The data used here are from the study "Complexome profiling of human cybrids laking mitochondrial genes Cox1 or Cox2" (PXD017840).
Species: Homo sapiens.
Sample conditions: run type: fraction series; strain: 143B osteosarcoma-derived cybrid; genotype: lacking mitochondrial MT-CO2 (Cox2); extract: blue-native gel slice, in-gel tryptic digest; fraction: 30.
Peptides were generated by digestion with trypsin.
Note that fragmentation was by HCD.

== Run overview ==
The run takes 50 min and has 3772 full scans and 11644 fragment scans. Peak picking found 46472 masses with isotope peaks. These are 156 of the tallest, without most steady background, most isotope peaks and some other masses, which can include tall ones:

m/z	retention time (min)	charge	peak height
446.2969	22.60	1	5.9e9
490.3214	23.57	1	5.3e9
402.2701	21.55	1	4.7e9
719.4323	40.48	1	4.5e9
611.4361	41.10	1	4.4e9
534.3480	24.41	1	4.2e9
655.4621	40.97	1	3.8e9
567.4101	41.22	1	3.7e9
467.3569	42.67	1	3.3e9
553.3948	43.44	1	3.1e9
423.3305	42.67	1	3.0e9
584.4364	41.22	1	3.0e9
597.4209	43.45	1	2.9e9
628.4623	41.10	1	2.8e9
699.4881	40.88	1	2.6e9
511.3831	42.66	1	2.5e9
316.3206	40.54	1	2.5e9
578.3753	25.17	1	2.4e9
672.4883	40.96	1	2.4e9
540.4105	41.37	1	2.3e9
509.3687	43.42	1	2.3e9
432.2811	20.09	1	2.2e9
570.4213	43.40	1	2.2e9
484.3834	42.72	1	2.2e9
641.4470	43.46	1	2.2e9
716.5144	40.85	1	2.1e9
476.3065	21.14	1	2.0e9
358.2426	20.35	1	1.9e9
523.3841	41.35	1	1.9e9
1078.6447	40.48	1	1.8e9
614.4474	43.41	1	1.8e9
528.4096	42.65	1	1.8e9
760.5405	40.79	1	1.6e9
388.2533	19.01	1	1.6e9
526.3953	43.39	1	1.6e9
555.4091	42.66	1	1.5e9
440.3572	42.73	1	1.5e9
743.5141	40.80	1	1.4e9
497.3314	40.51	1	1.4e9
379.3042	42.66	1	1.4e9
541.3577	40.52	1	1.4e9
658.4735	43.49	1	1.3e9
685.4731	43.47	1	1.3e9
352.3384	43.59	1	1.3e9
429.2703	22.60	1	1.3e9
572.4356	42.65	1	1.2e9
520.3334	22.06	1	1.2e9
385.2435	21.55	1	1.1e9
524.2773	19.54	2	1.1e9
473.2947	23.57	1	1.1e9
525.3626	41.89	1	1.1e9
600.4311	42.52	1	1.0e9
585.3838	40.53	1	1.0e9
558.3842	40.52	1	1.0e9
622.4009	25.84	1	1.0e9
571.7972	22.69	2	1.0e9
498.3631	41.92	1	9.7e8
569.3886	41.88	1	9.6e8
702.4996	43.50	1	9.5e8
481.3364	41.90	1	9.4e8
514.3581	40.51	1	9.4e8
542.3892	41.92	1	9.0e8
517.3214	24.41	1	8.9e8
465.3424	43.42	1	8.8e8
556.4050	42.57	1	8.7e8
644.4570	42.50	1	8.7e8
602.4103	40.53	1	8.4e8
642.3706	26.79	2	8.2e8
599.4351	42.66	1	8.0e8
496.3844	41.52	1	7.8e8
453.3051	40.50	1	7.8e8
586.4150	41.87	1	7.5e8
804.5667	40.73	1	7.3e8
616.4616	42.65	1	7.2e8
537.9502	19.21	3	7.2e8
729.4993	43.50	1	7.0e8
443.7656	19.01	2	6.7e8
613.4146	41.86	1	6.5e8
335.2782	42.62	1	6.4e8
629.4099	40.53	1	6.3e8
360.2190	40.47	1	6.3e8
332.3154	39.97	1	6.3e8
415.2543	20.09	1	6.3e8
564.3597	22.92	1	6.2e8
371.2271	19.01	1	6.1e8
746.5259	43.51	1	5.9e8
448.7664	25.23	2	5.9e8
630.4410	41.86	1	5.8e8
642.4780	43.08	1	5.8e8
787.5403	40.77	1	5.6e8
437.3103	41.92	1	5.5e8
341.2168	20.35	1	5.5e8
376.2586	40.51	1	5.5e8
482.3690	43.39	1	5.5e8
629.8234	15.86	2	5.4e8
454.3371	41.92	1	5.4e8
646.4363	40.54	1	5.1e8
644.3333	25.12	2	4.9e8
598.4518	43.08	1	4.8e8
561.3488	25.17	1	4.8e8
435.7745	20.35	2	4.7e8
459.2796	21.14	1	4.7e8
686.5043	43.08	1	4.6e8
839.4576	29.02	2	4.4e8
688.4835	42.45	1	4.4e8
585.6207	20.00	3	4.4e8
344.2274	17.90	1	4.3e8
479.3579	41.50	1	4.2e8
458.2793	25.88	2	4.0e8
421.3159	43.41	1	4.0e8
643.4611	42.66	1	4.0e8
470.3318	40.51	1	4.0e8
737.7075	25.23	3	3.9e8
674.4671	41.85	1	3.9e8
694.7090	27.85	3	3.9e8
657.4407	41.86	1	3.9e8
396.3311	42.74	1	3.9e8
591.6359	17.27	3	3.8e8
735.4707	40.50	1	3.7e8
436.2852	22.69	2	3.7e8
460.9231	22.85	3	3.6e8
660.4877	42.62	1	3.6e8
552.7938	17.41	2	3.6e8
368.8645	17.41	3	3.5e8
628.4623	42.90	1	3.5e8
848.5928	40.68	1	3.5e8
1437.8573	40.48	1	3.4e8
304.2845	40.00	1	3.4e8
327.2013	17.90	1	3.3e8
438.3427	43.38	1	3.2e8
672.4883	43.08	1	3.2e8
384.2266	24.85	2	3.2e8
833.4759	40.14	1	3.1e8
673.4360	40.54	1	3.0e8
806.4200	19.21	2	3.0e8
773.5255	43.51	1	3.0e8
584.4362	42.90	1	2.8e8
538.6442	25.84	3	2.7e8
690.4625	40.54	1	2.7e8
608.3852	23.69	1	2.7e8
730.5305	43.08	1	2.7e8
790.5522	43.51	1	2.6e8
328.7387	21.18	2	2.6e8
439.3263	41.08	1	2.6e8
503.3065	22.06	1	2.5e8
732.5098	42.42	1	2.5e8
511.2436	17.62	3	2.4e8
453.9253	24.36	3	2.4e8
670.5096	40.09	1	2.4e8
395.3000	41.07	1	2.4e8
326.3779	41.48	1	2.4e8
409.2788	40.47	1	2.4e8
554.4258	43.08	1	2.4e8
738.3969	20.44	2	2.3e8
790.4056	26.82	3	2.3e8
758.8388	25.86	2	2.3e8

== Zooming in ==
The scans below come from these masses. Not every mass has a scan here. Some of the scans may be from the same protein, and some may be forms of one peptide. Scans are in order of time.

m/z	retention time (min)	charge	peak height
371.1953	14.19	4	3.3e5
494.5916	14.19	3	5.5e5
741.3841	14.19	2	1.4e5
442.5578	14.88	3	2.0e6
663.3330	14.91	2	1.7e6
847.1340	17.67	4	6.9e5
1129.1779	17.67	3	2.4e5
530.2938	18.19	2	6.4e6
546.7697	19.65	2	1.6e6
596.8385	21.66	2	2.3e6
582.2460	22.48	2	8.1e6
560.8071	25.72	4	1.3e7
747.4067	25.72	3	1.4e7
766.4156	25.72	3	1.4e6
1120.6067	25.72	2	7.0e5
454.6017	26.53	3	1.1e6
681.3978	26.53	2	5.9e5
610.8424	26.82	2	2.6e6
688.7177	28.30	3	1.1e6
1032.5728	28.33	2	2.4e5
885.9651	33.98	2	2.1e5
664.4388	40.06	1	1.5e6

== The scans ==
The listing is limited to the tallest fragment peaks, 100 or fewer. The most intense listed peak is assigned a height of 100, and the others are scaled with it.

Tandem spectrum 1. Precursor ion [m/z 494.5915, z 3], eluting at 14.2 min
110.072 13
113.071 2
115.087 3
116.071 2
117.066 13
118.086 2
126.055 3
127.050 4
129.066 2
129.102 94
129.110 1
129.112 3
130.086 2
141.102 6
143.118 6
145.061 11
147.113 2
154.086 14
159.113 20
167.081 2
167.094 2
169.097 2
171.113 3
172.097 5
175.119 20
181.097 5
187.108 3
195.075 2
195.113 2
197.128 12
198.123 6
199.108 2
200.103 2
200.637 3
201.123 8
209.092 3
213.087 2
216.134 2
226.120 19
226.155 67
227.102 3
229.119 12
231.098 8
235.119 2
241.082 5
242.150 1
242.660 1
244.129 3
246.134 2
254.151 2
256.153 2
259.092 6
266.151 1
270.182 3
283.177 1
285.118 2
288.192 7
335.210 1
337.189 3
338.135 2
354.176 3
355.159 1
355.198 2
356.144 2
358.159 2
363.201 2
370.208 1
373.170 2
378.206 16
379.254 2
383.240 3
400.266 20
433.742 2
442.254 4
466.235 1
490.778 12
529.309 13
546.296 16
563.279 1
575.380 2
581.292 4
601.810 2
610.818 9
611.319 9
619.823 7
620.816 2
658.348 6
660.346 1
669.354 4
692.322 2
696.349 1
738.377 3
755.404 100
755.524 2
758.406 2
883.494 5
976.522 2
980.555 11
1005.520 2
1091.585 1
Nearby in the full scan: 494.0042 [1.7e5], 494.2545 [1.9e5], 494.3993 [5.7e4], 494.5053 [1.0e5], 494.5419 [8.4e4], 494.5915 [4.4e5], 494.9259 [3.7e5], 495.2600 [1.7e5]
Explained peaks:
175.119 → y1
400.266 → y3
200.637 → y3++
529.309 → y4
658.348 → y5
755.404 → y6
378.206 → y6++
883.494 → y7
442.254 → y7++
980.555 → y8
490.778 → y8++
619.823 → y10++
669.354 → y11++
145.061 → b2
244.129 → b3
373.170 → b4
383.240 → y3-NH3
256.153 → y4-H2O++
738.377 → y6-NH3
433.742 → y7-NH3++
1091.585 → y9-H2O
546.296 → y9-H2O++
610.818 → y10-H2O++
660.346 → y11-H2O++
127.050 → b2-H2O
226.120 → b3-H2O
355.159 → b4-H2O
117.066 → a2
216.134 → a3
159.113 → int(SV-CO)
169.097 → int(SV-H2O)
187.108 → int(SV)
199.108 → int(EP-CO)
201.123 → int(VE-CO)
209.092 → int(EP-H2O)
226.155 → int(PK)
227.102 → int(EP)
229.119 → int(VE)
231.098 → int(EE-CO)
241.082 → int(EE-H2O)
259.092 → int(EE)
337.189 → int(EPK-H2O)
338.135 → int(EEP-H2O)
355.198 → int(EPK)
356.144 → int(EEP)
358.159 → int(VEE)
581.292 → int(PKPEE)
129.112 → R immonium
611.319 → y10-H2O++ iso1
Potential peptides:
1. GSVEEPKPEEPKR: 99%
From: A-kinase anchor protein 12 (AKAP12, Q02952)

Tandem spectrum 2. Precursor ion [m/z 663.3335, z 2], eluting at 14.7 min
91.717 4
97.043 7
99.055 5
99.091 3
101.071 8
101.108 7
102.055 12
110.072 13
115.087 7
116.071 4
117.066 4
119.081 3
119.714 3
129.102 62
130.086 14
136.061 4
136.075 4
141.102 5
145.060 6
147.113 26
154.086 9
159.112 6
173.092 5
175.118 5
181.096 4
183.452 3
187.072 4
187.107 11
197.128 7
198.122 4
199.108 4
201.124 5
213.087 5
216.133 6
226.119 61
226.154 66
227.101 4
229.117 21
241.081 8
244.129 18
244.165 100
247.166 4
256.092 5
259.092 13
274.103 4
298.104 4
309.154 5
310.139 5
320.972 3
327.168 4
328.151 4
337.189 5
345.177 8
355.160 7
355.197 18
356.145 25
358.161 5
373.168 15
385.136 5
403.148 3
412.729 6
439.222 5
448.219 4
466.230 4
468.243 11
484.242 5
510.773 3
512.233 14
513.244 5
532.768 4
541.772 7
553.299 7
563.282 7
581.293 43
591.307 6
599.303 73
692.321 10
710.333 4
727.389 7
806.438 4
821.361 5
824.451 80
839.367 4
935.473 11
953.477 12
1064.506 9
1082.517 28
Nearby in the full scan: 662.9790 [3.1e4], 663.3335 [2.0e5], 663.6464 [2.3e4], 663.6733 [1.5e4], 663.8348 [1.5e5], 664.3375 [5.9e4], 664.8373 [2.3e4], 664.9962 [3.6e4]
Against scan 1, this peptide measures about 156.10 Da lighter. Recurring here: that scan's b2, b3 and b4. Shifted by that mass, divided by the ion's charge: scan 1's y3 to 244.165 (y2 here), y6 to 599.303 (y5 here), y7 to 727.389 (y6 here), y8 to 824.451 (y7 here), y8++ to 412.729 (y7++ here).
Explained peaks:
147.113 → y1
244.165 → y2
599.303 → y5
727.389 → y6
824.451 → y7
412.729 → y7++
541.772 → y9++
591.307 → y10++
145.060 → b2
244.129 → b3
373.168 → b4
129.102 → y1-H2O
130.086 → y1-NH3
226.154 → y2-H2O
355.197 → y3-H2O
484.242 → y4-H2O
581.293 → y5-H2O
806.438 → y7-H2O
935.473 → y8-H2O
468.243 → y8-H2O++
532.768 → y9-H2O++
226.119 → b3-H2O
355.160 → b4-H2O
710.333 → b7-NH3
117.066 → a2
216.133 → a3
345.177 → a4
159.112 → int(SV-CO)
187.107 → int(SV)
199.108 → int(EP-CO)
201.124 → int(VE-CO)
227.101 → int(EP)
229.117 → int(VE)
241.081 → int(EE-H2O)
259.092 → int(EE)
356.145 → int(EEP)
358.161 → int(VEE)
101.108 → K immonium
102.055 → E immonium
Potential peptides:
1. GSVEEPKPEEPK: 99%
From: A-kinase anchor protein 12 (AKAP12, Q02952)

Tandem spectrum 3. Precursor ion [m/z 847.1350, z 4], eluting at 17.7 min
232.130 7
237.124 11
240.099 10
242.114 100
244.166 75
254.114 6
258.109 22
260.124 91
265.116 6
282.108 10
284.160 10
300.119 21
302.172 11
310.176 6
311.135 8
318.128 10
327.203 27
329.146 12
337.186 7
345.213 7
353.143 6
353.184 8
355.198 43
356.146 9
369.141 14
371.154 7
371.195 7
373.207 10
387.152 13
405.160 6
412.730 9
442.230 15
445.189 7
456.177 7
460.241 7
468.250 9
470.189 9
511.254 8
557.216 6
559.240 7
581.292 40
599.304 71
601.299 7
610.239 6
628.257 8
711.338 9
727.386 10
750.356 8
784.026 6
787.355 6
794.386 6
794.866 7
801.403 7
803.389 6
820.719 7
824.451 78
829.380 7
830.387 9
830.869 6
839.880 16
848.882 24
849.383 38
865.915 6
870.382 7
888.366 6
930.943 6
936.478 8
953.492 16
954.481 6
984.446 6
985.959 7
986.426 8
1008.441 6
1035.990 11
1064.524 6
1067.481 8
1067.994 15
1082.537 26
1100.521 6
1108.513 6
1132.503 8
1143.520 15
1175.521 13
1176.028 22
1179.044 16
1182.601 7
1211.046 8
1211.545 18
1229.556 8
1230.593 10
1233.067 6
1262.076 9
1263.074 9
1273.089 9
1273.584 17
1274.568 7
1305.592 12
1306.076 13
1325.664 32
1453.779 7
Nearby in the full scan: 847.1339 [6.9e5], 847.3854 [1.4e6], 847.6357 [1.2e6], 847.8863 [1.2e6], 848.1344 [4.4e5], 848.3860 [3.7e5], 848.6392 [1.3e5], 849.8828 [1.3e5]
Compared with scan 2, the neutral mass is about 2059.86 Da heavier. Shared peaks include that scan's y2, y5, y6, y7 and y7++.
Explained peaks:
244.166 → y2
599.304 → y5
727.386 → y6
824.451 → y7
412.730 → y7++
953.492 → y8
1082.537 → y9
1325.664 → y12
1067.481 → y18++
1175.521 → y20++
784.026 → y20+++
1211.046 → y21++
870.382 → y23+++
260.124 → b3
373.207 → b4
460.241 → b5
581.292 → y5-H2O
936.478 → y8-NH3
468.250 → y8-H2O++
1064.524 → y9-H2O
1143.520 → y20-CH4SO++
1179.044 → y21-CH4SO++
242.114 → b3-H2O
355.198 → b4-H2O
442.230 → b5-H2O
232.130 → a3
345.213 → a4
240.099 → int(QE-H2O)
258.109 → int(QE)
284.160 → int(TLS-H2O)
300.119 → int(STE-H2O)
302.172 → int(TLS)
318.128 → int(STE)
356.146 → int(EEP)
369.141 → int(QEE-H2O)
387.152 → int(QEE)
405.160 → int(SSTE)
1176.028 → y20++ iso1
1211.545 → y21++ iso1
Potential peptides:
1. SATLSSTESTASEM[Oxidation]QEEM[Oxidation]KGSVEEPKPEEPK: 99%
From: A-kinase anchor protein 12 (AKAP12, Q02952)

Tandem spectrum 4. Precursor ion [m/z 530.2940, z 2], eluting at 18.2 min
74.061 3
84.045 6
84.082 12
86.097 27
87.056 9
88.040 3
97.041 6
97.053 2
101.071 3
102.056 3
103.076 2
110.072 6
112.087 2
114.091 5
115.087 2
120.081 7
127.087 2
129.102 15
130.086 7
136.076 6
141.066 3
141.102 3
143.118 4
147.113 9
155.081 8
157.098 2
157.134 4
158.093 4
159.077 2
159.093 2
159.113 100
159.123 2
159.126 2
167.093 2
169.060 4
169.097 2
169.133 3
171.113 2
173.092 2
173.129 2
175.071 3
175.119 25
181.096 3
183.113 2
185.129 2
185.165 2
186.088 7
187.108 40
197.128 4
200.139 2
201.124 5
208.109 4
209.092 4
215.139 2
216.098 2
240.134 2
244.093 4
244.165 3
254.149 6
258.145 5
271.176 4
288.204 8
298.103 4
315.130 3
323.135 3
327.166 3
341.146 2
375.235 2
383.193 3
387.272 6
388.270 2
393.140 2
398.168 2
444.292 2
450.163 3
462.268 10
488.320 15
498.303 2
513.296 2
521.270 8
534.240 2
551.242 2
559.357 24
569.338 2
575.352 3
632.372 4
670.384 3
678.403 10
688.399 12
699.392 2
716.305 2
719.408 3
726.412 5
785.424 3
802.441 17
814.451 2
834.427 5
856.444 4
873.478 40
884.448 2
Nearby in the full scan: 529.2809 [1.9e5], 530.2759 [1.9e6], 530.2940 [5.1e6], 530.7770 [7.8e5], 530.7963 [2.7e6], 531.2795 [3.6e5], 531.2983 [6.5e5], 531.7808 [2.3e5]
Explained peaks:
175.119 → y1
375.235 → y3
559.357 → y5
688.399 → y6
802.441 → y7
159.077 → b2
258.145 → b3
158.093 → y1-NH3
271.176 → y5-H2O++
670.384 → y6-H2O
141.066 → b2-H2O
240.134 → b3-H2O
84.045 → E-H2O immonium
86.097 → L/I immonium
87.056 → N immonium
102.056 → E immonium
112.087 → R-NH3 immonium
Potential peptides:
1. SAVNEIALSR: 95%
From: Deuterosome assembly protein 1 (DEUP1, Q05D60)
Further peaks fit a co-eluting peptide: QPDSGISSIR, 2+, precursor 530.28. Ions: y2 288.204, b3 341.146, y4 462.268, y5 575.352, y6 632.372, y7 719.408, y8 834.427

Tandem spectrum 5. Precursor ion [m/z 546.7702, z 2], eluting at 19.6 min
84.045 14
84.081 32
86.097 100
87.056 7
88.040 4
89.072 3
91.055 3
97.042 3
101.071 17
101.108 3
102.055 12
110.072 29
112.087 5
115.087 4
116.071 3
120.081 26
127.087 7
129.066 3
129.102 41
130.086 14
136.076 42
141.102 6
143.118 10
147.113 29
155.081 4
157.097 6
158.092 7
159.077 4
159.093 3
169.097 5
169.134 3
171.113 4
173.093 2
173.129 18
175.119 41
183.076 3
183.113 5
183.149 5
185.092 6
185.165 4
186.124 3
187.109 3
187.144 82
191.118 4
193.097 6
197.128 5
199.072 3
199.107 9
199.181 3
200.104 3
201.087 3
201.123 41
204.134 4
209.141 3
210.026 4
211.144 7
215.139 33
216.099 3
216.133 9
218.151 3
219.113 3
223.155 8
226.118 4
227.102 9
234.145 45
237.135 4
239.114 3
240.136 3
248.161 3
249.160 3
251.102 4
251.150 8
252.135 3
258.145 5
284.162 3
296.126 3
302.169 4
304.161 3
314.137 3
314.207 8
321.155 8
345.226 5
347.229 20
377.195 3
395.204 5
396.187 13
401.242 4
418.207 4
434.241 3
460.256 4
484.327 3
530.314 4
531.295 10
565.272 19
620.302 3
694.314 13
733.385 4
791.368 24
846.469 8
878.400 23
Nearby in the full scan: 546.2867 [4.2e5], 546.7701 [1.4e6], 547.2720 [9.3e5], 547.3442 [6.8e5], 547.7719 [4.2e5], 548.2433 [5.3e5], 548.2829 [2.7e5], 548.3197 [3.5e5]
Explained peaks:
175.119 → y1
304.161 → y2
418.207 → y3
565.272 → y4
694.314 → y5
791.368 → y6
396.187 → y6++
878.400 → y7
215.139 → b2
302.169 → b3
158.092 → y1-NH3
197.128 → b2-H2O
284.162 → b3-H2O
187.144 → a2
296.126 → int(SPE-H2O)
314.137 → int(SPE)
84.045 → E-H2O immonium
86.097 → L/I immonium
87.056 → N immonium
102.055 → E immonium
112.087 → R-NH3 immonium
120.081 → F immonium
Potential peptides:
1. TLSPEFNER: 99%
From: Extended synaptotagmin-1 (ESYT1, Q9BSJ8)

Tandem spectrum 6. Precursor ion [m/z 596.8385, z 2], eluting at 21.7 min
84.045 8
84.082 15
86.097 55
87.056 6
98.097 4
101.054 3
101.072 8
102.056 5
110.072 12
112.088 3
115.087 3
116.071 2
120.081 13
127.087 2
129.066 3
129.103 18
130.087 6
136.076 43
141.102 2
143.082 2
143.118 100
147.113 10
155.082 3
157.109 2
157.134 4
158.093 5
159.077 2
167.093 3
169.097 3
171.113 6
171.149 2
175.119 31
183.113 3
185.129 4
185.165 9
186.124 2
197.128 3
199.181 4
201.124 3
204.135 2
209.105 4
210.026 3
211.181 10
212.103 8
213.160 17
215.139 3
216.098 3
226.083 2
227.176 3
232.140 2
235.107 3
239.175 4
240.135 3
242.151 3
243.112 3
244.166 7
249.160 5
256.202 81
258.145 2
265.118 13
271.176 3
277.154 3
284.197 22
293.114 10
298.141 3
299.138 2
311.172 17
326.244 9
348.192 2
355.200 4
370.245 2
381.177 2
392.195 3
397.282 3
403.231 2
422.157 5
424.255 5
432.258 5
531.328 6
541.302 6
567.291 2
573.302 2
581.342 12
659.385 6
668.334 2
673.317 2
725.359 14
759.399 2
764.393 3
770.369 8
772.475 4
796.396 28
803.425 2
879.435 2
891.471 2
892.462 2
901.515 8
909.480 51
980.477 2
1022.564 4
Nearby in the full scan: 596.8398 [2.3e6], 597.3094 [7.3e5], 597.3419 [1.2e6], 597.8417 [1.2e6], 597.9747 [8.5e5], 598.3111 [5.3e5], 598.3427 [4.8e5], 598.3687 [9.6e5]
Explained peaks:
175.119 → y1
567.291 → y5
668.334 → y6
725.359 → y7
796.396 → y8
909.480 → y9
1022.564 → y10
171.113 → b1
284.197 → b2
397.282 → b3
157.109 → y1-H2O
158.093 → y1-NH3
392.195 → y3-NH3
891.471 → y9-H2O
892.462 → y9-NH3
143.118 → a1
256.202 → a2
101.072 → int(AG-CO)
129.066 → int(AG)
157.134 → int(IA-CO)
159.077 → int(GT)
185.129 → int(IA)
199.181 → int(II-CO)
227.176 → int(II)
235.107 → int(AY)
242.151 → int(IAG)
86.097 → L/I immonium
112.088 → R-NH3 immonium
136.076 → Y immonium
Potential peptides:
1. [Carbamidomethyl]-LIIAGTSAYAR: 80%
2. another sequence or form: 20%
From: Serine hydroxymethyltransferase, mitochondrial (SHMT2, P34897), if the peptide is right

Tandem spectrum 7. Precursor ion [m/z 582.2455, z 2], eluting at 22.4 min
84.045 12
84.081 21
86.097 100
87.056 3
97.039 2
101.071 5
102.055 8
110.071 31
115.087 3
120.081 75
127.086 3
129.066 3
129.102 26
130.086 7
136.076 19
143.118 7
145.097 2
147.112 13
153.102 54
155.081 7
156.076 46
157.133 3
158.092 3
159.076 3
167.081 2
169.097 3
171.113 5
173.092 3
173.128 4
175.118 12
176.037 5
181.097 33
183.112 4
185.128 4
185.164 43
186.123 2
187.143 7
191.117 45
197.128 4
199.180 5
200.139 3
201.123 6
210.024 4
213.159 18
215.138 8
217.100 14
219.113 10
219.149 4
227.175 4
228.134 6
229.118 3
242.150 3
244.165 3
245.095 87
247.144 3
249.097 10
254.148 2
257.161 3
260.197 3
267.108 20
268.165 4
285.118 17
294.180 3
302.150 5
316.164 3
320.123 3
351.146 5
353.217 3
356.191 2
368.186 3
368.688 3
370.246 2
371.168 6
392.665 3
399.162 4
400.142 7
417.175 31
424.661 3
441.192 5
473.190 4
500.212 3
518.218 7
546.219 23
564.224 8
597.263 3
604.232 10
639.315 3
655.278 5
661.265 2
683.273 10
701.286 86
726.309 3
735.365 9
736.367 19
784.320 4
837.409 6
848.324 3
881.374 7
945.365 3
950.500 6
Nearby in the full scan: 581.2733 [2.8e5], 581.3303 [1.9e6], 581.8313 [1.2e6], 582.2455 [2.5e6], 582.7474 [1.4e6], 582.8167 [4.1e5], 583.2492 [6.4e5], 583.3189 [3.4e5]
Explained peaks:
156.076 → y1
285.118 → y2
400.142 → y3
604.232 → y5
701.286 → y6
351.146 → y6++
848.324 → y7
424.661 → y7++
945.365 → y8
473.190 → y8++
219.113 → b2
316.164 → b3
267.108 → y2-H2O
683.273 → y6-H2O
784.320 → y7-CH4SO
392.665 → y7-CH4SO++
881.374 → y8-CH4SO
441.192 → y8-CH4SO++
191.117 → a2
302.150 → int(PGF)
320.123 → int(GFD)
417.175 → int(PGFD)
546.219 → int(PGFDE)
661.265 → int(PM[Oxidation]PGFD)
84.045 → E-H2O immonium
102.055 → E immonium
110.071 → H immonium
120.081 → F immonium
Potential peptides:
1. AFPM[Oxidation]PGFDEH: 99%
From: Serine hydroxymethyltransferase, mitochondrial (SHMT2, P34897)

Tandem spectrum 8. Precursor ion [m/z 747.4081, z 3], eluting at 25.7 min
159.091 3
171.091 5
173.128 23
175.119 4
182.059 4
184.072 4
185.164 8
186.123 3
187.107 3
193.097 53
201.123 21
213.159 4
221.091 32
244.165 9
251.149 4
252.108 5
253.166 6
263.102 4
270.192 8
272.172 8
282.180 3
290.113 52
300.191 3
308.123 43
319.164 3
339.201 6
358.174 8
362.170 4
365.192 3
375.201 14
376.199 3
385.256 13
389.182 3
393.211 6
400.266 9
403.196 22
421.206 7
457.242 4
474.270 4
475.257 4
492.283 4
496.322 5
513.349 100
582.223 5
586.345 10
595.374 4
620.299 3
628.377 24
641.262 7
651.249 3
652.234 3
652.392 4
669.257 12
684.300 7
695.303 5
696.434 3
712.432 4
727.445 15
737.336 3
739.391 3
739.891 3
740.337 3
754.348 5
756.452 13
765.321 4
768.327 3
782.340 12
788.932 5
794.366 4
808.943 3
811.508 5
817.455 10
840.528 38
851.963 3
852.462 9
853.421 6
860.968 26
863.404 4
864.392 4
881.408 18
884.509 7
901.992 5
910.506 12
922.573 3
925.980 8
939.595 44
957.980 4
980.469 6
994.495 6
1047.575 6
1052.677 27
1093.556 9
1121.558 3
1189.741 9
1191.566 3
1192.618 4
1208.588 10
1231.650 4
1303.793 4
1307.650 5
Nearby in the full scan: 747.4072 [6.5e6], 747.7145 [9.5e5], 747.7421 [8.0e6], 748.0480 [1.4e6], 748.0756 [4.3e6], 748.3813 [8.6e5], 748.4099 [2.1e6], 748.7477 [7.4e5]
Explained peaks:
244.165 → y2
400.266 → y3
513.349 → y4
628.377 → y5
727.445 → y6
840.528 → y7
939.595 → y8
1052.677 → y9
1189.741 → y10
595.374 → y10++
1303.793 → y11
652.392 → y11++
817.455 → y15++
860.968 → y16++
910.506 → y17++
221.091 → b2
308.123 → b3
421.206 → b4
496.322 → y4-NH3
922.573 → y8-NH3
808.943 → y15-NH3++
851.963 → y16-H2O++
852.462 → y16-NH3++
901.992 → y17-NH3++
290.113 → b3-H2O
403.196 → b4-H2O
193.097 → a2
393.211 → a4
173.128 → int(SL-CO)
185.164 → int(LV-CO)
187.107 → int(VS)
201.123 → int(SL)
213.159 → int(LV)
251.149 → int(HL)
252.108 → int(NH)
270.192 → int(LR)
282.180 → int(SLV-H2O)
300.191 → int(SLV)
365.192 → int(NHL)
Potential peptides:
1. GYSLVSGGTDNHLVLVDLRPK: 99%
From: Serine hydroxymethyltransferase, mitochondrial (SHMT2, P34897)

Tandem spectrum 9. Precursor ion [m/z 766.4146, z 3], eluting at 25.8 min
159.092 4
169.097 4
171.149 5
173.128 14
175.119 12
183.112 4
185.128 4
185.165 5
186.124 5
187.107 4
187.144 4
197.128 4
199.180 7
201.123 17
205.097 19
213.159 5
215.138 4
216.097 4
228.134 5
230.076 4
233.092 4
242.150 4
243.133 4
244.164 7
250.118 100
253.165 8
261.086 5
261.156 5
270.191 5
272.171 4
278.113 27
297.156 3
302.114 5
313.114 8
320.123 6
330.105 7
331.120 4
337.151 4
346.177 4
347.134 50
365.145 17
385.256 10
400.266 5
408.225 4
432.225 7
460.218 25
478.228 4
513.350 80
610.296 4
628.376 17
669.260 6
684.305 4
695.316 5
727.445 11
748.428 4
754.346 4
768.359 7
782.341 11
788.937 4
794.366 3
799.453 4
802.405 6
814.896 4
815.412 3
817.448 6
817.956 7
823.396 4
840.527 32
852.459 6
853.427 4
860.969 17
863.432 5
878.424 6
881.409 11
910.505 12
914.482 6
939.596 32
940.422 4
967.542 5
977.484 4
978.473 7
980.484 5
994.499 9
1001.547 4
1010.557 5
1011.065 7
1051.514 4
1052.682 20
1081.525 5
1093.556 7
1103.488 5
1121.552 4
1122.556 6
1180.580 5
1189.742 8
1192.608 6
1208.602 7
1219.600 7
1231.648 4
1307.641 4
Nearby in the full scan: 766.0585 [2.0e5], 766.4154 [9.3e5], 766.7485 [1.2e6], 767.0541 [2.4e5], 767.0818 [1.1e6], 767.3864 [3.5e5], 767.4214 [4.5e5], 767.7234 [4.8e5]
Relative to scan 8, the neutral mass is about 57.02 Da heavier. Shared peaks include scan 8's y6, y7, y8, y9, y10, y15++, y16++ and y17++. Shifted by that mass: that scan's b2 to 278.113, b3 to 365.145, b4 to 478.228.
Explained peaks:
244.164 → y2
400.266 → y3
513.350 → y4
628.376 → y5
727.445 → y6
840.527 → y7
939.596 → y8
1052.682 → y9
1189.742 → y10
788.937 → y14++
817.448 → y15++
860.969 → y16++
910.505 → y17++
1010.557 → y19++
278.113 → b2
365.145 → b3
478.228 → b4
852.459 → y16-NH3++
1001.547 → y19-H2O++
347.134 → b3-H2O
460.218 → b4-H2O
250.118 → a2
337.151 → a3
169.097 → int(VS-H2O)
173.128 → int(SL-CO)
183.112 → int(SL-H2O)
185.165 → int(LV-CO)
187.107 → int(VS)
201.123 → int(SL)
213.159 → int(LV)
216.097 → int(GGT)
230.076 → int(DN)
270.191 → int(LR)
817.956 → y15++ iso1
1011.065 → y19++ iso1
Potential peptides:
1. [Carbamidomethyl]-GYSLVSGGTDNHLVLVDLRPK: 70%
2. another sequence or form: 30%
From: Serine hydroxymethyltransferase, mitochondrial (SHMT2, P34897), if the peptide is right

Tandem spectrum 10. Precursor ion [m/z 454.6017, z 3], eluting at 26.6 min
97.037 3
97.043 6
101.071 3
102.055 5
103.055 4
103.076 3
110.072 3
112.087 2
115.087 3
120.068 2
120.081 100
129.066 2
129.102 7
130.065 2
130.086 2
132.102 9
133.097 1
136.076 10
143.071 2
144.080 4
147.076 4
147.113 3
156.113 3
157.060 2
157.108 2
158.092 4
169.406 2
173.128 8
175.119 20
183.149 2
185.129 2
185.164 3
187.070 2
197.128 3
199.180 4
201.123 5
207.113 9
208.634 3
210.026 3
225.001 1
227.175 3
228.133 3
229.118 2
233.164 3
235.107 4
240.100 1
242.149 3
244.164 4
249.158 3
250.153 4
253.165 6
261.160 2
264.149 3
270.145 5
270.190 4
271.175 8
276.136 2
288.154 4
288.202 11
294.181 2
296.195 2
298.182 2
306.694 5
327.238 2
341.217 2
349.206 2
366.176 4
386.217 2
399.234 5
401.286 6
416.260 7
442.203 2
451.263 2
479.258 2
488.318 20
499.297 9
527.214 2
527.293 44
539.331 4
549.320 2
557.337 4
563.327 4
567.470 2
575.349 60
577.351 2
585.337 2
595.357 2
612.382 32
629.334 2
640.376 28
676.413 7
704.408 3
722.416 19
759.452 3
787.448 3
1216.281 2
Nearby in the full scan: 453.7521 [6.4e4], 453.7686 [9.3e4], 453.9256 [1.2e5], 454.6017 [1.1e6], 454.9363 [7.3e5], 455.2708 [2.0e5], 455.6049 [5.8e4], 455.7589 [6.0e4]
Explained peaks:
175.119 → y1
288.202 → y2
401.286 → y3
488.318 → y4
575.349 → y5
722.416 → y6
270.190 → b2
399.234 → b3
527.293 → b4
264.149 → b4++
640.376 → b5
787.448 → b6
157.108 → y1-H2O
158.092 → y1-NH3
271.175 → y2-NH3
557.337 → y5-H2O
704.408 → y6-H2O
253.165 → b2-NH3
585.337 → b10-H2O++
499.297 → a4
612.382 → a5
759.452 → a6
173.128 → int(SL-CO)
199.180 → int(LL-CO)
201.123 → int(SL)
207.113 → int(FS-CO)
227.175 → int(LL)
233.164 → int(LF-CO)
235.107 → int(FS)
242.149 → int(QL)
261.160 → int(LF)
270.145 → int(SSL-H2O)
288.154 → int(SSL)
101.071 → Q immonium
102.055 → E immonium
112.087 → R-NH3 immonium
120.081 → F immonium
Potential peptides:
1. IREQLFSSLLR: 99%
From: Antigen peptide transporter 2 (TAP2, Q03519)

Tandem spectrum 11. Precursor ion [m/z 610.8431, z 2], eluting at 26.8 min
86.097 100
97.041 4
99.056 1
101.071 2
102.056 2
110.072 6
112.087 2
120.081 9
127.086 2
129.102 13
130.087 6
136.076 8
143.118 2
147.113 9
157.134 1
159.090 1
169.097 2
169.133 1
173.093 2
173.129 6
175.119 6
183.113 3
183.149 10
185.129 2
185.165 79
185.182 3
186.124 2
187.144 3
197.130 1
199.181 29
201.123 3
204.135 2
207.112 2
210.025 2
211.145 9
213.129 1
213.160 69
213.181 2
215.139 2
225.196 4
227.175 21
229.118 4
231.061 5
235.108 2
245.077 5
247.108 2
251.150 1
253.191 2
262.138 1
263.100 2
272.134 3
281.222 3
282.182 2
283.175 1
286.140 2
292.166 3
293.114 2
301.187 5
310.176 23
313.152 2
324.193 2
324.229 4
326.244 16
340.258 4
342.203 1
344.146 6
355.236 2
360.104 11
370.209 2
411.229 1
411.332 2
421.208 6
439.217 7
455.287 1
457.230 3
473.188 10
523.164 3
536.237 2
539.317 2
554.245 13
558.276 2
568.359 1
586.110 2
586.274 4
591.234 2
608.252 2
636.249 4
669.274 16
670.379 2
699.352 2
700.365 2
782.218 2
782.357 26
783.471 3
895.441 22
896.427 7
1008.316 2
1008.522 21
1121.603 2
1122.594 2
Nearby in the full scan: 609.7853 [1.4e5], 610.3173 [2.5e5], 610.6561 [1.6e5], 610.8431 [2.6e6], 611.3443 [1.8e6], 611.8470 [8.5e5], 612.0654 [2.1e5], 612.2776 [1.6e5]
Explained peaks:
147.113 → y1
310.176 → y2
439.217 → y3
554.245 → y4
669.274 → y5
782.357 → y6
895.441 → y7
1008.522 → y8
1121.603 → y9
213.160 → b2
326.244 → b3
129.102 → y1-H2O
130.087 → y1-NH3
292.166 → y2-H2O
421.208 → y3-H2O
536.237 → y4-H2O
185.165 → a2
199.181 → int(LL-CO)
201.123 → int(ID-CO)
227.175 → int(LL)
229.118 → int(ID)
231.061 → int(DD)
245.077 → int(DE)
293.114 → int(EY)
340.258 → int(LLL)
342.203 → int(LID)
344.146 → int(IDD)
360.104 → int(DDE)
455.287 → int(LLID)
457.230 → int(LIDD)
473.188 → int(IDDE)
523.164 → int(DDEY)
86.097 → L/I immonium
102.056 → E immonium
136.076 → Y immonium
Potential peptides:
1. VLLLIDDEYK: 99%
From: ER membrane protein complex subunit 1 (EMC1, Q8N766)

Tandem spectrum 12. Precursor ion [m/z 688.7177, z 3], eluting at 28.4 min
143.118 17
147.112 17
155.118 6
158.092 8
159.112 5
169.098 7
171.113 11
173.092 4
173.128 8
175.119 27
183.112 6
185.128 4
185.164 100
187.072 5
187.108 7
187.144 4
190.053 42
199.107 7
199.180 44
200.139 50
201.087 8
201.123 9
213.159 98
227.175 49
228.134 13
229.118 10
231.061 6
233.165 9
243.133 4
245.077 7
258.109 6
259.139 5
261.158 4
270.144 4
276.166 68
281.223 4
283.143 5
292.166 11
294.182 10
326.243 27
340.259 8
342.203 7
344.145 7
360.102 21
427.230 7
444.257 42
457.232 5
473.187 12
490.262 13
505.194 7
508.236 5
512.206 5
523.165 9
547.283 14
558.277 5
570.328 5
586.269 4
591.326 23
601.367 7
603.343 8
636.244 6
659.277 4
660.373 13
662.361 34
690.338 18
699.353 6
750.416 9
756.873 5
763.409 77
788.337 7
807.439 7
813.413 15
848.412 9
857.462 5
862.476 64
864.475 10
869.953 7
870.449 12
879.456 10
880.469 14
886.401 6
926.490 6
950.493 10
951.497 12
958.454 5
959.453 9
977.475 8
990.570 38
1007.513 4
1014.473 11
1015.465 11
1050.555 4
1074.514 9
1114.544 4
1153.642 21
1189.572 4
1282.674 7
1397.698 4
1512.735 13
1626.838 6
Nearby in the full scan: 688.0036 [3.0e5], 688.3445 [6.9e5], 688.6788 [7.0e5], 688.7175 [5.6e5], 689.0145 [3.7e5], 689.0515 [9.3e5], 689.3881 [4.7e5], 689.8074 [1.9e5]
Against scan 11, the neutral mass is about 843.46 Da heavier. Recurring here: scan 11's b2 and b3. Moved by the same mass: that scan's y1 to 990.570 (y9 here), y2 to 1153.642 (y10 here), y3 to 1282.674 (y11 here), y4 to 1397.698 (y12 here), y5 to 1512.735 (y13 here).
Explained peaks:
175.119 → y1
276.166 → y2
444.257 → y4
591.326 → y5
662.361 → y6
763.409 → y7
862.476 → y8
990.570 → y9
1153.642 → y10
1282.674 → y11
1397.698 → y12
699.353 → y12++
1512.735 → y13
756.873 → y13++
813.413 → y14++
869.953 → y15++
926.490 → y16++
213.159 → b2
326.243 → b3
158.092 → y1-NH3
259.139 → y2-NH3
427.230 → y4-NH3
185.164 → a2
169.098 → int(PA)
173.092 → int(TA)
173.128 → int(VT-CO)
183.112 → int(VT-H2O)
199.180 → int(LL-CO)
201.123 → int(VT)
227.175 → int(LL)
229.118 → int(ID)
231.061 → int(DD)
245.077 → int(DE)
270.144 → int(PAT)
292.166 → int(YK)
340.259 → int(LLL)
342.203 → int(LID)
344.145 → int(IDD)
360.102 → int(DDE)
457.232 → int(LIDD)
473.187 → int(IDDE)
523.165 → int(DDEY)
870.449 → y15++ iso1
Potential peptides:
1. VLLLIDDEYKVTAFPATR: 99%
From: ER membrane protein complex subunit 1 (EMC1, Q8N766)

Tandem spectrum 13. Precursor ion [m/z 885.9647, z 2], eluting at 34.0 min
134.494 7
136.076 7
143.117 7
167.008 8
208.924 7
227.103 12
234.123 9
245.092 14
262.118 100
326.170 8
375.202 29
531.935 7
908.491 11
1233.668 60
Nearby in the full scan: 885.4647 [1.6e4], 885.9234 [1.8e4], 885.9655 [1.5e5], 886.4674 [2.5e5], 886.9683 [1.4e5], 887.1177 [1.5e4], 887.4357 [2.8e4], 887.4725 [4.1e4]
Explained peaks:
908.491 → y7
1233.668 → y10
262.118 → b2
375.202 → b3
245.092 → b2-NH3
234.123 → a2
227.103 → int(PE)
326.170 → int(PEV)
136.076 → Y immonium
Potential peptides:
1. FNLYPEVILASWYR: 90%
From: Protein C-mannosyl-transferase DPY19L1 (DPY19L1, Q2PZI1)

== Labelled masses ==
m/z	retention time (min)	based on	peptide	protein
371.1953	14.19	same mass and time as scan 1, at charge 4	GSVEEPKPEEPKR	AKAP12
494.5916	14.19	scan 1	GSVEEPKPEEPKR	AKAP12
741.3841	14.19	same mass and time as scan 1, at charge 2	GSVEEPKPEEPKR	AKAP12
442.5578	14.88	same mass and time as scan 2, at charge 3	GSVEEPKPEEPK	AKAP12
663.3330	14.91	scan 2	GSVEEPKPEEPK	AKAP12
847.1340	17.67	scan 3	SATLSSTESTASEM[Oxidation]QEEM[Oxidation]KGSVEEPKPEEPK	AKAP12
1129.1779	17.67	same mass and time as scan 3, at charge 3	SATLSSTESTASEM[Oxidation]QEEM[Oxidation]KGSVEEPKPEEPK	AKAP12
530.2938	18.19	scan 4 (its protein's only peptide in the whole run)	SAVNEIALSR	DEUP1 (rests on one peptide)
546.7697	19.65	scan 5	TLSPEFNER	ESYT1
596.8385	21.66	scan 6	[Carbamidomethyl]-LIIAGTSAYAR (uncertain)	SHMT2, if the peptide is right
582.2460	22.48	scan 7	AFPM[Oxidation]PGFDEH	SHMT2
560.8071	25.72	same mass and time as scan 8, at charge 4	GYSLVSGGTDNHLVLVDLRPK	SHMT2
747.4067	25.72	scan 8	GYSLVSGGTDNHLVLVDLRPK	SHMT2
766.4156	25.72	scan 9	[Carbamidomethyl]-GYSLVSGGTDNHLVLVDLRPK (uncertain)	SHMT2, if the peptide is right
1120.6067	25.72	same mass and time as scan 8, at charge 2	GYSLVSGGTDNHLVLVDLRPK	SHMT2
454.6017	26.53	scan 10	IREQLFSSLLR	TAP2
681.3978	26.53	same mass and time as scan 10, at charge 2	IREQLFSSLLR	TAP2
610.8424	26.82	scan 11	VLLLIDDEYK	EMC1
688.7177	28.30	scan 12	VLLLIDDEYKVTAFPATR	EMC1
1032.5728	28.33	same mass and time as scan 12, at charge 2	VLLLIDDEYKVTAFPATR	EMC1
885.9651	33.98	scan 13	FNLYPEVILASWYR	DPY19L1
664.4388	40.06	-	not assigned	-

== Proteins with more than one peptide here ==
- Scans 1, 2 and 3: 3 peptides of A-kinase anchor protein 12 (AKAP12, Q02952). These scans cover residues 640-671 of its 1782 residues.
- Scans 7 and 8: 2 peptides of Serine hydroxymethyltransferase, mitochondrial (SHMT2, P34897). These scans cover residues 369-389 and 495-504 of its 504 residues. Scans 6 and 9 may belong here too.
- Scans 11 and 12: 2 peptides of ER membrane protein complex subunit 1 (EMC1, Q8N766). These scans cover residues 639-656 of its 993 residues.